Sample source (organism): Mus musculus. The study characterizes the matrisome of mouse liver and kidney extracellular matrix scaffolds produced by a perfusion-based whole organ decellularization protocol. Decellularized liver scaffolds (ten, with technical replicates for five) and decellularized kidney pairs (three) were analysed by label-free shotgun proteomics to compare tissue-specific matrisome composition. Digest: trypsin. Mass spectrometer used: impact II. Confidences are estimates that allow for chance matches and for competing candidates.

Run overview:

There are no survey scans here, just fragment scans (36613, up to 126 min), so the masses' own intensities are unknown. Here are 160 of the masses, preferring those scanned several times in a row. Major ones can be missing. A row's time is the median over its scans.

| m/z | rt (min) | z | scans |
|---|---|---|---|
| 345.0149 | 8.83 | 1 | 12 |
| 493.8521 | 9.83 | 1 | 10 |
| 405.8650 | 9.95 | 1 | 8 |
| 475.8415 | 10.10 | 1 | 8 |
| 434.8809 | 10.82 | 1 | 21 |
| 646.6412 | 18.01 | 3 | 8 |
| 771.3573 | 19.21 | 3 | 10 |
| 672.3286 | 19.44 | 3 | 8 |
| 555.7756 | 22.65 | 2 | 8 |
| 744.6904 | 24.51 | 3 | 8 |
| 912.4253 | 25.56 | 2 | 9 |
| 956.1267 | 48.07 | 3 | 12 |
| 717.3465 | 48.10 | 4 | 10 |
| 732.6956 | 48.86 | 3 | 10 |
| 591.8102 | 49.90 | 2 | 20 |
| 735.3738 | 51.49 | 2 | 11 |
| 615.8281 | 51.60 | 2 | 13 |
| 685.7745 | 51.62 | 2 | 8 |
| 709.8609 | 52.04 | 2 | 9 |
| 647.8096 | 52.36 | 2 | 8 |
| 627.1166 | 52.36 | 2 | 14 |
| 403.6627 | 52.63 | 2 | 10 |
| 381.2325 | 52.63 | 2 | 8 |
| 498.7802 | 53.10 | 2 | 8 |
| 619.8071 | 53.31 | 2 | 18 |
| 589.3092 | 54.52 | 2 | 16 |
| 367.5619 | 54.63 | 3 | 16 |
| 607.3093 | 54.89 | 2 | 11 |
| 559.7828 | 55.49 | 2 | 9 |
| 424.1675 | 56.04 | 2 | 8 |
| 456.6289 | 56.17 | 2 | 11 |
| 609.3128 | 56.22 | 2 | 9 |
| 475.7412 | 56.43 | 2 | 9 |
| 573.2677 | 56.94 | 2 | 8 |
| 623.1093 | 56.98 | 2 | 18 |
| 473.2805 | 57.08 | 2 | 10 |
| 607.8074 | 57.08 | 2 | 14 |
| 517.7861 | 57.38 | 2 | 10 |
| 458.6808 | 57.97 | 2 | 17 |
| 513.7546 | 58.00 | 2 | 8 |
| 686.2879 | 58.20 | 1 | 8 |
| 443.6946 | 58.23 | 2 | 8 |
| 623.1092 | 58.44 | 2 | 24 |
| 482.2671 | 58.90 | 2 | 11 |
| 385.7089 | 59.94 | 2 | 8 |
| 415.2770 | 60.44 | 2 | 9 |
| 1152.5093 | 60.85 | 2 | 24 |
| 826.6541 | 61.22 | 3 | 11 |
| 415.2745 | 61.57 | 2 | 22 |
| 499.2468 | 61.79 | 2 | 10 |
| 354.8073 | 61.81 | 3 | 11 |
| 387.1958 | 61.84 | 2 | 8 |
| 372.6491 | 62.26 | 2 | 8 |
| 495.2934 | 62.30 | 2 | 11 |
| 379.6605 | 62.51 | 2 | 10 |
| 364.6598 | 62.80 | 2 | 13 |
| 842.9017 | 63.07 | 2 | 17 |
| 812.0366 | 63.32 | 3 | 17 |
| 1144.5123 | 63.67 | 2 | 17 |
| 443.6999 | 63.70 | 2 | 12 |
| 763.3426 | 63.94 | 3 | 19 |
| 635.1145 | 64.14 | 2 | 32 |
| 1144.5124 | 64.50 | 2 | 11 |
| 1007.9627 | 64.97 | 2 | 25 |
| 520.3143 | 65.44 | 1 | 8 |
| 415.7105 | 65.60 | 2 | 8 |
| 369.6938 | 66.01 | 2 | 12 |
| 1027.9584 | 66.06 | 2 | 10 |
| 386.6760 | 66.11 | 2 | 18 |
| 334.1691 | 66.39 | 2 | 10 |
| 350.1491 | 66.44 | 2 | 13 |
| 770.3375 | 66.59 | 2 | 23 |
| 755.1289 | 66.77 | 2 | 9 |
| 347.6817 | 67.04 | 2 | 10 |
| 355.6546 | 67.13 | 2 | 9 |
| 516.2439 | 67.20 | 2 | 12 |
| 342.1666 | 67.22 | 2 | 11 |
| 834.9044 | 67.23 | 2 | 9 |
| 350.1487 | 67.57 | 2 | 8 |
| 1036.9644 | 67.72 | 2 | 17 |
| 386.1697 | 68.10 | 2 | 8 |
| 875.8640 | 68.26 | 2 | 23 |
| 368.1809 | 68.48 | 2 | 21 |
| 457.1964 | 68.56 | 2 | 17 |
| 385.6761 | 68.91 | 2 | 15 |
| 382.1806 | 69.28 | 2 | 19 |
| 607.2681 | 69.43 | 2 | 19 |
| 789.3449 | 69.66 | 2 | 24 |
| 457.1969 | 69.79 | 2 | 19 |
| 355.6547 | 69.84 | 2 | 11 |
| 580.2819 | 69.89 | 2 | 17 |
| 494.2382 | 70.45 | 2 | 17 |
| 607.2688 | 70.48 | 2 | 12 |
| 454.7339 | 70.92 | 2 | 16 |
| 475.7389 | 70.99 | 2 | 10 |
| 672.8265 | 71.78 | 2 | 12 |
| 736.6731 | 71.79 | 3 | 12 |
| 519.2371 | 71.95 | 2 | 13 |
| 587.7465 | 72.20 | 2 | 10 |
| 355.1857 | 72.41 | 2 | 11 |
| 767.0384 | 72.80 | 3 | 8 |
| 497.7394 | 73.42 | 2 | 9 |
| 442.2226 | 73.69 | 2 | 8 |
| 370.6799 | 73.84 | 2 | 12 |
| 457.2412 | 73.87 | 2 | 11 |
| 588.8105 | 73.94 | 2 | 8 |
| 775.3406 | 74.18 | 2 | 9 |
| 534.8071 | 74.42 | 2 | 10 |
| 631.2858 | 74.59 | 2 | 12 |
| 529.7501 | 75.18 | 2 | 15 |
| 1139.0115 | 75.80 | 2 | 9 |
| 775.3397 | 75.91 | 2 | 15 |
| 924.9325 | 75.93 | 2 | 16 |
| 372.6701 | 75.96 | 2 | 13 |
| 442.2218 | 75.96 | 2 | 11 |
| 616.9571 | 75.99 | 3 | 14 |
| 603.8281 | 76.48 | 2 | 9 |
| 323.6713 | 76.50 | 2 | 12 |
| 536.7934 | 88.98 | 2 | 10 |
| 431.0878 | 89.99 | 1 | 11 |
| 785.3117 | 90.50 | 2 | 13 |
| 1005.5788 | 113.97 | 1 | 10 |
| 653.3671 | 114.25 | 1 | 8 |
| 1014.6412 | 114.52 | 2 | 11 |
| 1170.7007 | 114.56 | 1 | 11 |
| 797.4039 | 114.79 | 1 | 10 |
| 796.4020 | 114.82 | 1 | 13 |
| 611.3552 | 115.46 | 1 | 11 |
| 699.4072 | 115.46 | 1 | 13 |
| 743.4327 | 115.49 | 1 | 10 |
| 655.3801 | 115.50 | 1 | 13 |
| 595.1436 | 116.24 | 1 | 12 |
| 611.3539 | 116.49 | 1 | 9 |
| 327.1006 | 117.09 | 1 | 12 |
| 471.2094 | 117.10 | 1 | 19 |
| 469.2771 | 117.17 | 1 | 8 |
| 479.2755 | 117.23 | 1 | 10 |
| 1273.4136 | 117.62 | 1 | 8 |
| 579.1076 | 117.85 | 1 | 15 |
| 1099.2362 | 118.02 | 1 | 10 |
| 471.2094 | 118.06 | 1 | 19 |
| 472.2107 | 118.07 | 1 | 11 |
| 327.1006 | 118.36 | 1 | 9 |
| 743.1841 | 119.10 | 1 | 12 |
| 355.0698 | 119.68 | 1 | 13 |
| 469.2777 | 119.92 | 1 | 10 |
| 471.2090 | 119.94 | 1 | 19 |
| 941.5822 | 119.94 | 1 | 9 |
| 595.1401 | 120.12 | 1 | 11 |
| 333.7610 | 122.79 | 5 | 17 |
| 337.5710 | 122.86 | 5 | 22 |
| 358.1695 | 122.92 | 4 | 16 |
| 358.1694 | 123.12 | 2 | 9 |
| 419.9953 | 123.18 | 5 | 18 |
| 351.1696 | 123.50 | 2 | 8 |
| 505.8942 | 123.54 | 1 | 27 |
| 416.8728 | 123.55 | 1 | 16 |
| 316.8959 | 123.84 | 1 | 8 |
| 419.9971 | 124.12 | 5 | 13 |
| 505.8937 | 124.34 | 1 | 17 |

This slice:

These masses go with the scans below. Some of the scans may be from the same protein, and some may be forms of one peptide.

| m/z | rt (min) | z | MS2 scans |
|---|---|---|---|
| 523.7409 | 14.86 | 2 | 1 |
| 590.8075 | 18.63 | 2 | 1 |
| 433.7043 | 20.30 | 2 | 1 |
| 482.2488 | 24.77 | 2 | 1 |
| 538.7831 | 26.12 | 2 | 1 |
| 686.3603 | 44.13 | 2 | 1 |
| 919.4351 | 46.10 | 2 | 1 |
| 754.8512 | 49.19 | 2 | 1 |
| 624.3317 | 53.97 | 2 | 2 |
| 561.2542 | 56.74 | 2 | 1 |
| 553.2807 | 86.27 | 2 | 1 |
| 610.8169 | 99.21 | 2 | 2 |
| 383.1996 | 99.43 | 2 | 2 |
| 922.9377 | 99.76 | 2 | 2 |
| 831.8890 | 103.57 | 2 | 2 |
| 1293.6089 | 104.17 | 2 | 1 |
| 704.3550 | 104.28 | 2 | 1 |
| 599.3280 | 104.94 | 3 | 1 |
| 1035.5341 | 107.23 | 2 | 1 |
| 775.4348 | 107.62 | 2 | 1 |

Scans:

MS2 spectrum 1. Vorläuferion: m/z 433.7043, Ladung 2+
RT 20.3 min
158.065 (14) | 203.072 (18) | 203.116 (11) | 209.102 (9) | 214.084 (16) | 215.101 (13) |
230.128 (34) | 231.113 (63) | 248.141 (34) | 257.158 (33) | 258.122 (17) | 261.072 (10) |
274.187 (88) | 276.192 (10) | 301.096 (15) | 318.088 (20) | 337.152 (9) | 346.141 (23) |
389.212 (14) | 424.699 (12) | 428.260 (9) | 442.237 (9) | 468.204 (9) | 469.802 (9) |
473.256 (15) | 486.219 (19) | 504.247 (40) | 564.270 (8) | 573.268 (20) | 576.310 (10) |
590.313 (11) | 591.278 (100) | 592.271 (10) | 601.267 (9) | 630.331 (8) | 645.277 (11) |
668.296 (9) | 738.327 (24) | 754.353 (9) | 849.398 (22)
Interpretation: QFSDDVR
Reliability: 0.98
Source protein: Collagen alpha-3(VI) chain (Col6a3, E9PWQ3)
What each peak is:
mz,ion
274.19,y2
389.21,y3
504.25,y4
591.28,y5
257.16,y2-NH3
573.27,y5-H2O
258.12,b2-H2O
346.14,b3-NH3
248.14,a2
424.70,parent-H2O 2+
215.10,DV internal

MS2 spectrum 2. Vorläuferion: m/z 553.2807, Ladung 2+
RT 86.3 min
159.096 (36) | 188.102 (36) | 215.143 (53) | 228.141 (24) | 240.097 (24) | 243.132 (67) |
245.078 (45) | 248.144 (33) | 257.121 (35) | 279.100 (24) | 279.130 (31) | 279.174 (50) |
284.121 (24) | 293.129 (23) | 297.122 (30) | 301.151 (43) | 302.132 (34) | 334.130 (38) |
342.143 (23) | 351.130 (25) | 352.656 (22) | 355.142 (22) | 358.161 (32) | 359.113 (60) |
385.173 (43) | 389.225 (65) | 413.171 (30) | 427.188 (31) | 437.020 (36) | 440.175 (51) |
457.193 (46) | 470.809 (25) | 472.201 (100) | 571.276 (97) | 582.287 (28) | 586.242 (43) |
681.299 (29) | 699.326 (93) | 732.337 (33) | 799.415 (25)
Interpretation: IEDNVQQFL
Reliability: 0.98
Source protein: Collagen alpha-3(VI) chain (Col6a3, E9PWQ3)
What each peak is:
mz,ion
279.17,y2
243.13,b2
358.16,b3
472.20,b4
571.28,b5
699.33,b6
215.14,a2

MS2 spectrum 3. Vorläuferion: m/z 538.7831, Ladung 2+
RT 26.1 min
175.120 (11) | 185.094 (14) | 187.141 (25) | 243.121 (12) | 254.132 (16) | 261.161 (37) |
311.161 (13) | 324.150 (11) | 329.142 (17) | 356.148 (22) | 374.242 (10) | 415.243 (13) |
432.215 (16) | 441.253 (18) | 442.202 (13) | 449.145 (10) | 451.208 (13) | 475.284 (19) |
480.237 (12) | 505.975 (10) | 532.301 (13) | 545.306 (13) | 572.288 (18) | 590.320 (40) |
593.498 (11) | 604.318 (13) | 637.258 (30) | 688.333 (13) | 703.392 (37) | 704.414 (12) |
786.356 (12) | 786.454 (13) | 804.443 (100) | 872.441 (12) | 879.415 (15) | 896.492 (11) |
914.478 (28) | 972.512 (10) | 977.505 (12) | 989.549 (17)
Interpretation: SGQTLDTLGGK
Reliability: 0.99
Source protein: Transforming growth factor-beta-induced protein ig-h3 (Tgfbi, P82198)
What each peak is:
mz,ion
374.24,y4
475.28,y5
590.32,y6
703.39,y7
804.44,y8
914.48,y9-H2O
972.51,y10-NH3

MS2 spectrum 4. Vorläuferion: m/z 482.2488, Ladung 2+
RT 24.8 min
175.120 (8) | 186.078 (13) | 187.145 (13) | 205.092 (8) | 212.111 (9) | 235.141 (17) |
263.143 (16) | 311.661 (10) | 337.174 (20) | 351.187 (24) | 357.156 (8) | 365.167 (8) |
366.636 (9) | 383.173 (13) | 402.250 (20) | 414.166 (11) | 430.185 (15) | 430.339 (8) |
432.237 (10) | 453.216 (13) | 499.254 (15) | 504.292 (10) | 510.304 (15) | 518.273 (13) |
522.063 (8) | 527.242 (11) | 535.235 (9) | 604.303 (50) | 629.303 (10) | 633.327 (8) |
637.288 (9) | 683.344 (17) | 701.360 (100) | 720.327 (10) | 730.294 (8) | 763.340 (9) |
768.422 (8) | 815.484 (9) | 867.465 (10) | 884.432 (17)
Interpretation: VYPSDNIR
Reliability: 0.85
Other possibilities: none of these, probability 0.15
Source protein: Nuclear pore membrane glycoprotein 210 (Nup210, Q9QY81)
What each peak is:
mz,ion
175.12,y1
402.25,y3
604.30,y5
701.36,y6
351.19,y6 2+
263.14,b2
499.25,y4-H2O
683.34,y6-H2O
235.14,a2
414.17,PSDN internal

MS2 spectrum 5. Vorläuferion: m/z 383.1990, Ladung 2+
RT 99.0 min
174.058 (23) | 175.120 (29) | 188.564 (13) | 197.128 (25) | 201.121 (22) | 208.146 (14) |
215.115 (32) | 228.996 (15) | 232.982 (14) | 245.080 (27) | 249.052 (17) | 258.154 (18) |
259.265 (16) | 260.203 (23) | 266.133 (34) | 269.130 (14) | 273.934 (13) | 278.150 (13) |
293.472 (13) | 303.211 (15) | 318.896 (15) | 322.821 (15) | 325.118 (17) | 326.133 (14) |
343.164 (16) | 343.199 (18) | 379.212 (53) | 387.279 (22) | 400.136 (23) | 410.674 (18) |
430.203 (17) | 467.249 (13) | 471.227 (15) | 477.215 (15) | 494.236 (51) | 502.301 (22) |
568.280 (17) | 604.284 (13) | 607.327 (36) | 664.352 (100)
Interpretation: TGLDGFR
Reliability: 0.99
Source protein: EMILIN-1 (Emilin1, Q99K41)
What each peak is:
mz,ion
175.12,y1
379.21,y3
494.24,y4
607.33,y5
664.35,y6
477.22,y4-NH3
343.16,GLDG internal

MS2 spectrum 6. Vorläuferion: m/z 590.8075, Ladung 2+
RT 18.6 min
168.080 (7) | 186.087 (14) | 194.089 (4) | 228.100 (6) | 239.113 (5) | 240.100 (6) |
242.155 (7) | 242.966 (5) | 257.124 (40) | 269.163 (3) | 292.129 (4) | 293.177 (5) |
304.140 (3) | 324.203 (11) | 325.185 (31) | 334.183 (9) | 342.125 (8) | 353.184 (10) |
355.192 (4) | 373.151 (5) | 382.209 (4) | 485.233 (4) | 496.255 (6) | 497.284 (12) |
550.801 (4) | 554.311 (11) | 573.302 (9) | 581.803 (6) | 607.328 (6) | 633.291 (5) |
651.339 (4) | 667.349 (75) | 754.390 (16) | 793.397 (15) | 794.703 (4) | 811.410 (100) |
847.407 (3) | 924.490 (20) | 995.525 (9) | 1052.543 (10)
Interpretation: QQPADAAARPGV
Reliability: 0.35
Other possibilities: none of these, probability 0.65
Source protein: EMILIN-1 (Emilin1, Q99K41), if the peptide is right
What each peak is:
mz,ion
924.49,y10
1052.54,y11
257.12,b2
239.11,b2-H2O
240.10,b2-NH3
581.80,parent-H2O 2+

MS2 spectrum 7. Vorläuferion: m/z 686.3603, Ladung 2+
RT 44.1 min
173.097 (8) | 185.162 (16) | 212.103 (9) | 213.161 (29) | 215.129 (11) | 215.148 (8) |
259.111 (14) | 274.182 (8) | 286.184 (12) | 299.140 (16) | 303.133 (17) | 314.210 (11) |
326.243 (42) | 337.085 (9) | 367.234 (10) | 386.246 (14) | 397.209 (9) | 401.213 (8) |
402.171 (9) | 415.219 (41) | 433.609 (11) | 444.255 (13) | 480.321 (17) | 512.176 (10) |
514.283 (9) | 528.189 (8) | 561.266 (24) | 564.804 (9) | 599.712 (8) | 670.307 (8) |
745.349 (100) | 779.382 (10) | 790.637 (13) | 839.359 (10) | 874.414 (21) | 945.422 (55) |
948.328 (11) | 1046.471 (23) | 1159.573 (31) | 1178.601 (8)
Interpretation: IVLTAEPSGDDVR
Reliability: 0.99
Source protein: Collagen alpha-3(VI) chain (Col6a3, E9PWQ3)
What each peak is:
mz,ion
274.18,y2
561.27,y5
745.35,y7
945.42,y9
1046.47,y10
1159.57,y11
213.16,b2
326.24,b3
480.32,b5-H2O
185.16,a2
314.21,VLT internal
415.22,LTAE internal

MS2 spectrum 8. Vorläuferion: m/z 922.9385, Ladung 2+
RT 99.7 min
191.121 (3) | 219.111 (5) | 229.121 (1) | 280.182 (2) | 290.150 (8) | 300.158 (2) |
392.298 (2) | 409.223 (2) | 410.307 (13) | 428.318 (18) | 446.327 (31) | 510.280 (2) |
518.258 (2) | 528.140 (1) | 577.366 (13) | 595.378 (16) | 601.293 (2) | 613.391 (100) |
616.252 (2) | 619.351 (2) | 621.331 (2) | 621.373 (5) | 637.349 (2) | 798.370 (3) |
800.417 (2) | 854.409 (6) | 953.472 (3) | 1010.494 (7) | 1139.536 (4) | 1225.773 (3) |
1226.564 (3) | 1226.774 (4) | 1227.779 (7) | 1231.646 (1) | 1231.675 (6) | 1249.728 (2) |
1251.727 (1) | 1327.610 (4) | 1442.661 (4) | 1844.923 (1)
Interpretation: AFALDTSEGVTQDTFSR
Reliability: 0.99
Source protein: Collagen alpha-3(VI) chain (Col6a3, E9PWQ3)
What each peak is:
mz,ion
409.22,y3
854.41,y7
953.47,y8
1010.49,y9
1139.54,y10
1226.56,y11
1327.61,y12
1442.66,y13
219.11,b2
290.15,b3
518.26,b5
601.29,b6-H2O
191.12,a2

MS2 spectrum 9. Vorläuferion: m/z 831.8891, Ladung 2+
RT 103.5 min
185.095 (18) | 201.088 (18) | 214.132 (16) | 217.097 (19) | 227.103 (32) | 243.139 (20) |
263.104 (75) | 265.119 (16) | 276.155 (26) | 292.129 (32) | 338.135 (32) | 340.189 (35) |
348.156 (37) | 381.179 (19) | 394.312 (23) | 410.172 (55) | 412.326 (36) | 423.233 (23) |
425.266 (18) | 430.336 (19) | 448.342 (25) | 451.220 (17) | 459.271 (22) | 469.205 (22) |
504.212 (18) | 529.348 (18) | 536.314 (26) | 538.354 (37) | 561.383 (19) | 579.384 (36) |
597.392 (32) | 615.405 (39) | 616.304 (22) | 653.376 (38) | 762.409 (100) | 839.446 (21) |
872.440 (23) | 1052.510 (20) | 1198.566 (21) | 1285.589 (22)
Interpretation: FDFAEYQPELFEK
Reliability: 0.70
Other possibilities: none of these, probability 0.30
Source protein: Collagen alpha-3(VI) chain (Col6a3, E9PWQ3), if the peptide is right
What each peak is:
mz,ion
276.16,y2
536.31,y4
762.41,y6
263.10,b2
410.17,b3
872.44,y7-H2O
340.19,PEL internal
348.16,FAE internal
616.30,PELFE internal

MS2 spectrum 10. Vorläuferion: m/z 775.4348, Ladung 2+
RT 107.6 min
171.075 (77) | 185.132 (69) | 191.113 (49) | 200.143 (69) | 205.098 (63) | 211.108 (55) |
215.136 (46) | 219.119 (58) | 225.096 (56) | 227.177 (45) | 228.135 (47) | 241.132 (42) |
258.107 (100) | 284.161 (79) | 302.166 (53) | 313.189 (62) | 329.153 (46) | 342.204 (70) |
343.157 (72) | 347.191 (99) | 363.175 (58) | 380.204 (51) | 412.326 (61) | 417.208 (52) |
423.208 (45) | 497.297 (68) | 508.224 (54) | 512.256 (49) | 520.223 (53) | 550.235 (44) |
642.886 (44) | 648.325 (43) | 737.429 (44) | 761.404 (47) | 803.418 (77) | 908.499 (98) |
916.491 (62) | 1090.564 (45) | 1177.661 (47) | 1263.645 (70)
Interpretation: STLAGLVFDWTIVK
Reliability: 0.60
Other possibilities: none of these, probability 0.40
Source protein: Nuclear pore membrane glycoprotein 210 (Nup210, Q9QY81), if the peptide is right
What each peak is:
mz,ion
761.40,y6
908.50,y7
1177.66,y10
302.17,b3
1090.56,b10
171.08,b2-H2O
284.16,b3-H2O

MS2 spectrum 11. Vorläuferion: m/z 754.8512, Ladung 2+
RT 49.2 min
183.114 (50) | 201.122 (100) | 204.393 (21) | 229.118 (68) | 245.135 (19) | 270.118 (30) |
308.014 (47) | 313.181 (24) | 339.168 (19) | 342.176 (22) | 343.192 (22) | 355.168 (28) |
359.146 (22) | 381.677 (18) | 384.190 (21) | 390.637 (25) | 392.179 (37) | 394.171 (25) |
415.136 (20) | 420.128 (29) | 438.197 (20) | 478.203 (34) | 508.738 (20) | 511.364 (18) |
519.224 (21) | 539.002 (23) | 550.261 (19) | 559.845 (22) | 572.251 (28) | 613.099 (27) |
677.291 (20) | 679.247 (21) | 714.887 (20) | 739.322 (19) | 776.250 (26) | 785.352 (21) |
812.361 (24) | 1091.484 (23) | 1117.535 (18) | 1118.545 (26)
Interpretation: VEYTPYEEGVHSV
Reliability: 0.45
Other possibilities: none of these, probability 0.55
Source protein: Filamin-A (Flna, Q8BTM8), if the peptide is right
What each peak is:
mz,ion
342.18,y3
508.74,y9 2+
1117.54,y10
229.12,b2
392.18,b3
550.26,y10-H2O 2+
201.12,a2
1118.55,y10 iso1

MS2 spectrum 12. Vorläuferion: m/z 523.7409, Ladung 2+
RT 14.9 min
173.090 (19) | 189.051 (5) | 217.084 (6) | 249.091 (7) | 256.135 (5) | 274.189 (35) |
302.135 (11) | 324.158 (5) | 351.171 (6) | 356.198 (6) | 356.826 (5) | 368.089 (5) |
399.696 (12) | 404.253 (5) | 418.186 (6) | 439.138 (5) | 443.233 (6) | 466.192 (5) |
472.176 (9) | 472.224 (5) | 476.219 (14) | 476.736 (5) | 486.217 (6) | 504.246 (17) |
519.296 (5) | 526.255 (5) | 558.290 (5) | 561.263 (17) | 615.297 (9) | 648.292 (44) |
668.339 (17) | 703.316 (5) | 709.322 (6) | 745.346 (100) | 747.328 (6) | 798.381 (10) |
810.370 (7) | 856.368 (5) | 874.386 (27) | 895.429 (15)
Relative to scan 7, this peptide measures about 325.24 Da lighter. Shared peaks include scan 7's y2, y5 and y7.
Interpretation: TAEPSGDDVR
Reliability: 0.99
Source protein: Collagen alpha-3(VI) chain (Col6a3, E9PWQ3)
What each peak is:
mz,ion
274.19,y2
504.25,y4
561.26,y5
648.29,y6
745.35,y7
874.39,y8
173.09,b2
302.14,b3
486.22,b5
856.37,y8-H2O

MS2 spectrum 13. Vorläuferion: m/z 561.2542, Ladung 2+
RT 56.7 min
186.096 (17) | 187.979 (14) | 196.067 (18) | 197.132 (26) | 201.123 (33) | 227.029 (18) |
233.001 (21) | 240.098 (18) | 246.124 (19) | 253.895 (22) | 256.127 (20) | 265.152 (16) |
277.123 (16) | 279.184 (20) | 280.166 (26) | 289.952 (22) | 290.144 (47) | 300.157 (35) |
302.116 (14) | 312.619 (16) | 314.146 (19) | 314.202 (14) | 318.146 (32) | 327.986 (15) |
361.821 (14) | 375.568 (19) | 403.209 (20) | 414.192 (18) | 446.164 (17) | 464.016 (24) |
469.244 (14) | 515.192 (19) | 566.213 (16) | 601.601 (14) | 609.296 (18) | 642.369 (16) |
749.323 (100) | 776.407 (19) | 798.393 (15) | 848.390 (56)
Interpretation: SWVSAWDDR
Reliability: 0.65
Other possibilities: none of these, probability 0.35
Source protein: Cytochrome c oxidase subunit 6B1 (Cox6b1, P56391), if the peptide is right
What each peak is:
mz,ion
290.14,y2
749.32,y6
848.39,y7
246.12,a2

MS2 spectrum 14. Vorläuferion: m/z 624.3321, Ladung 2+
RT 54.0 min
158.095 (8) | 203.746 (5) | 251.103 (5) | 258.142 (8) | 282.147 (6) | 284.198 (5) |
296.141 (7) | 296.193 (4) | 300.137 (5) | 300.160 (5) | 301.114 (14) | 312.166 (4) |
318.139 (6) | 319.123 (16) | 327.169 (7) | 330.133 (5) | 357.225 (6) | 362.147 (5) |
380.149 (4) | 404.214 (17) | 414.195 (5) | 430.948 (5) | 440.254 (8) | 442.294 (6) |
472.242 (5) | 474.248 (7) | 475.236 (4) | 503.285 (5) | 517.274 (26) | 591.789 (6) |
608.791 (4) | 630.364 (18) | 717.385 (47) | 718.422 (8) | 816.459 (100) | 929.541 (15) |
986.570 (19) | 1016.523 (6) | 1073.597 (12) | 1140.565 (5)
Interpretation: SSSGIVSLGIGDR
Reliability: 0.99
Source protein: Collagen alpha-3(VI) chain (Col6a3, E9PWQ3)
What each peak is:
mz,ion
517.27,y5
630.36,y6
717.39,y7
816.46,y8
929.54,y9
986.57,y10
1073.60,y11
319.12,b4
158.10,y1-NH3
301.11,b4-H2O
414.20,b5-H2O
284.20,LGI internal

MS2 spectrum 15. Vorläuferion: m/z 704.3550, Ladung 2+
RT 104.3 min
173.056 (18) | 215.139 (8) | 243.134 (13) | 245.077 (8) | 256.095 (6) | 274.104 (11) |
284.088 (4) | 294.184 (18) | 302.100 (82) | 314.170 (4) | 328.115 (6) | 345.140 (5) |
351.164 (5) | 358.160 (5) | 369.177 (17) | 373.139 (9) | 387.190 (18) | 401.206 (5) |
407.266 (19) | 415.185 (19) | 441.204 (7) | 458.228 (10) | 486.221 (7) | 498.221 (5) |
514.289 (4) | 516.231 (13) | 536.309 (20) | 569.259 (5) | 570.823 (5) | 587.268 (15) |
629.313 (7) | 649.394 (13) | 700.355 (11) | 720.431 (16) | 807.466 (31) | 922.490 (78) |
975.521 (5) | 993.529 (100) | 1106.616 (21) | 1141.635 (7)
Interpretation: GDELADSALEIFK
Reliability: 0.99
Source protein: Transforming growth factor-beta-induced protein ig-h3 (Tgfbi, P82198)
What each peak is:
mz,ion
294.18,y2
407.27,y3
536.31,y4
649.39,y5
720.43,y6
807.47,y7
922.49,y8
993.53,y9
1106.62,y10
173.06,b2
302.10,b3
415.19,b4
486.22,b5
975.52,y9-H2O
284.09,b3-H2O
274.10,a3
387.19,a4
458.23,a5
215.14,EL-CO internal
243.13,EL internal
245.08,DE internal
314.17,ELA internal
345.14,ADSA internal
358.16,DEL internal
401.21,SALE internal

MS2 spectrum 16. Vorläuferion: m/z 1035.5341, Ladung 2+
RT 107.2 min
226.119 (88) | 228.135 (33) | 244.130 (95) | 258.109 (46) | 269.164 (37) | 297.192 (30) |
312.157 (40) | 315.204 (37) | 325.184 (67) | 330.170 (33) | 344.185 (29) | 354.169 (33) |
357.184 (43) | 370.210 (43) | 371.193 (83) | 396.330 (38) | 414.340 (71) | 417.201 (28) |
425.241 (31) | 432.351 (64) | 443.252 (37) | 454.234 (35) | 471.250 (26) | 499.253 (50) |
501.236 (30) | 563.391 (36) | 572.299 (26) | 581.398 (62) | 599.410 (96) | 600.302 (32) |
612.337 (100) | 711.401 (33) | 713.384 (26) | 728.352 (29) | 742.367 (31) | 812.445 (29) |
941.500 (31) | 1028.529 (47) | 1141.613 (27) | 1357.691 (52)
Interpretation: VGSVQELSELSETVLETLH
Reliability: 0.99
Source protein: Collagen alpha-3(VI) chain (Col6a3, E9PWQ3)
What each peak is:
mz,ion
269.16,y2
370.21,y3
499.25,y4
612.34,y5
711.40,y6
812.45,y7
941.50,y8
1028.53,y9
1141.61,y10
1357.69,y12
244.13,b3
600.30,b6
713.38,b7
226.12,b3-H2O
325.18,b4-H2O
454.23,b5-NH3
228.14,VQ internal
258.11,QE internal
344.19,LET internal
371.19,QEL internal
417.20,SELS internal
443.25,LSEL internal

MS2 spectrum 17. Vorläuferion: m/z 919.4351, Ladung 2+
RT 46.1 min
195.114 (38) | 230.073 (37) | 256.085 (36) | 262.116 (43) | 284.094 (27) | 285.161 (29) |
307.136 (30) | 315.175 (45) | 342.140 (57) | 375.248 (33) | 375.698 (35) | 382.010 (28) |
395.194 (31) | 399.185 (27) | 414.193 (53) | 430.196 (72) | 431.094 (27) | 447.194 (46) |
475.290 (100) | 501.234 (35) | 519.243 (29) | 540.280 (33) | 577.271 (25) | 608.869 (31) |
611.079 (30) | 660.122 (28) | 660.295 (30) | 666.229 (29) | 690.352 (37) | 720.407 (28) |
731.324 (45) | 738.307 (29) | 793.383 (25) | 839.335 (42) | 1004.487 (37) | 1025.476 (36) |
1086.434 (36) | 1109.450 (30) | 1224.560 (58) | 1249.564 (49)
Interpretation: SLNDALDSSNSMQTVQK
Reliability: 0.65
Other possibilities: none of these, probability 0.35
Source protein: Keratin, type I cytoskeletal 18 (Krt18, P05784) (or a close relative), if the peptide is right
What each peak is:
mz,ion
475.29,y4
1224.56,y11
430.20,b4
501.23,b5
1004.49,y9-H2O

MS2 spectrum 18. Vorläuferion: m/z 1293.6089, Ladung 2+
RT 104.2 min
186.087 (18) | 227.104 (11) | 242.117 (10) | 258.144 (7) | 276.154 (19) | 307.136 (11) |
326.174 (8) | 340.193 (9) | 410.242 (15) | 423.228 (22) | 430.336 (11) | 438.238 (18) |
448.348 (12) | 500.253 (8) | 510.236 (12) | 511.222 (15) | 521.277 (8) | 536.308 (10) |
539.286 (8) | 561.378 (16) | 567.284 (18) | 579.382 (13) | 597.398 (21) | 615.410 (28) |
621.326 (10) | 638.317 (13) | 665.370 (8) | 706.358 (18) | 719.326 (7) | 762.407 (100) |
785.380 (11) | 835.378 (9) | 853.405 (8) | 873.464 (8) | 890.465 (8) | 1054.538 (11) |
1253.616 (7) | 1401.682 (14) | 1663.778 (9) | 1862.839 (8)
Interpretation: ANTPSGPVEAFDFAEYQPELFEK
Reliability: 0.90
Source protein: Collagen alpha-3(VI) chain (Col6a3, E9PWQ3)
What each peak is:
mz,ion
276.15,y2
423.23,y3
536.31,y4
762.41,y6
890.47,y7
1253.62,y10
1862.84,y15
186.09,b2
853.41,b9
258.14,y2-H2O
510.24,b6-H2O
511.22,b6-NH3
706.36,b8-H2O
227.10,PE internal
438.24,PSGPV internal

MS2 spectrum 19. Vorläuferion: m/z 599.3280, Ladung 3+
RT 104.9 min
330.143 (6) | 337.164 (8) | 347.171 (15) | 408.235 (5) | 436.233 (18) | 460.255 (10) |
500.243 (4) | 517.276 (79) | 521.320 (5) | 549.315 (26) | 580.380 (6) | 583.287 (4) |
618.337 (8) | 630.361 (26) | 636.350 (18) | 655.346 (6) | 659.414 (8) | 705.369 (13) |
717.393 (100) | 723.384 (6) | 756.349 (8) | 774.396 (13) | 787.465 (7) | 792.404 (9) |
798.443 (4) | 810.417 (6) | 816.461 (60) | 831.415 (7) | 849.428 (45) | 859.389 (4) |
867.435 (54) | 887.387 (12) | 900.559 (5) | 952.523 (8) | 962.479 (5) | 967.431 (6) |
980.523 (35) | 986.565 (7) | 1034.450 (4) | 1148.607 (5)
Against scan 14, this peptide measures about 548.31 Da heavier. Shared peaks include that scan's y5, y6, y7, y8 and y10. Moved by the same mass: that scan's b4 to 867.44 (b9 here).
Interpretation: HAQVISSSGIVSLGIGDR
Reliability: 0.99
Source protein: Collagen alpha-3(VI) chain (Col6a3, E9PWQ3)
What each peak is:
mz,ion
347.17,y3
460.26,y4
517.28,y5
630.36,y6
717.39,y7
816.46,y8
986.57,y10
337.16,b3
436.23,b4
549.32,b5
636.35,b6
723.38,b7
810.42,b8
867.44,b9
980.52,b10
330.14,y3-NH3
618.34,b6-H2O
705.37,b7-H2O
792.40,b8-H2O
849.43,b9-H2O
1148.61,b12-H2O
408.24,a4
521.32,a5
952.52,a10

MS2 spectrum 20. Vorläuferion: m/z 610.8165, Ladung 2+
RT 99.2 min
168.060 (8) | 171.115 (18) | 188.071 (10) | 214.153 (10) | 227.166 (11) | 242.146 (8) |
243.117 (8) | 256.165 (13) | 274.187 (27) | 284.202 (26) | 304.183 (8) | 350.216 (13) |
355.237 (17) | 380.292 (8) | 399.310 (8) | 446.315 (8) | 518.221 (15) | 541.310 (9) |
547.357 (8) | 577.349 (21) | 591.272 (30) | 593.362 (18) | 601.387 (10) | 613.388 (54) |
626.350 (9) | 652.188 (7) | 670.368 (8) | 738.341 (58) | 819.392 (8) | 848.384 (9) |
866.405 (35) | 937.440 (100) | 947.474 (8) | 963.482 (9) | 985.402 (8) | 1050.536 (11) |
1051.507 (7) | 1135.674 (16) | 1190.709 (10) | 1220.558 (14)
Interpretation: VAIAQFSDDVR
Reliability: 0.99
Source protein: Collagen alpha-3(VI) chain (Col6a3, E9PWQ3)
What each peak is:
mz,ion
274.19,y2
591.27,y5
738.34,y6
866.41,y7
937.44,y8
1050.54,y9
171.12,b2
284.20,b3
355.24,b4
848.38,y7-H2O
256.17,AIA internal

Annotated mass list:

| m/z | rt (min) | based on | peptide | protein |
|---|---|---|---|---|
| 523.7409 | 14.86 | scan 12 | TAEPSGDDVR | Col6a3 |
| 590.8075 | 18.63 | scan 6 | QQPADAAARPGV (only a guess) | Emilin1, if the peptide is right |
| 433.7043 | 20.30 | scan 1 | QFSDDVR | Col6a3 |
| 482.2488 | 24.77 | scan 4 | VYPSDNIR | Nup210 |
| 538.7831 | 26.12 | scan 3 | SGQTLDTLGGK | Tgfbi |
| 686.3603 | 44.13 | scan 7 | IVLTAEPSGDDVR | Col6a3 |
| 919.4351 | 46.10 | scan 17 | SLNDALDSSNSMQTVQK (uncertain) | Krt18 (or a close relative), if the peptide is right |
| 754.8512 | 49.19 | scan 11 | VEYTPYEEGVHSV (only a guess) | Flna, if the peptide is right |
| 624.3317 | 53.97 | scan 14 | SSSGIVSLGIGDR | Col6a3 |
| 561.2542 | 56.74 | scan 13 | SWVSAWDDR (uncertain) | Cox6b1, if the peptide is right |
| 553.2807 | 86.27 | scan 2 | IEDNVQQFL | Col6a3 |
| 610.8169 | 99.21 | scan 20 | VAIAQFSDDVR | Col6a3 |
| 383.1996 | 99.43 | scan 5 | TGLDGFR | Emilin1 |
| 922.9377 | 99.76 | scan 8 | AFALDTSEGVTQDTFSR | Col6a3 |
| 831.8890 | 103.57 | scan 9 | FDFAEYQPELFEK (uncertain) | Col6a3, if the peptide is right |
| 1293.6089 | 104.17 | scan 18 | ANTPSGPVEAFDFAEYQPELFEK | Col6a3 |
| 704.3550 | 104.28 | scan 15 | GDELADSALEIFK | Tgfbi |
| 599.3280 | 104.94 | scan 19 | HAQVISSSGIVSLGIGDR | Col6a3 |
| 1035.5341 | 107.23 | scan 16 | VGSVQELSELSETVLETLH | Col6a3 |
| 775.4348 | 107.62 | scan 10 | STLAGLVFDWTIVK (uncertain) | Nup210, if the peptide is right |

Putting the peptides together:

- Scans 1, 2, 7, 8, 12, 14, 16, 18, 19 and 20: 10 peptides of Collagen alpha-3(VI) chain (Col6a3, E9PWQ3). These scans cover residues 874-884, 935-943, 1134-1146, 1556-1573, 1796-1814, 1888-1910 and 2401-2417 of its 3284 residues. Scan 9 may belong here too.
- Scans 3 and 15: 2 peptides of Transforming growth factor-beta-induced protein ig-h3 (Tgfbi, P82198). These scans cover residues 451-461 and 643-655 of its 683 residues.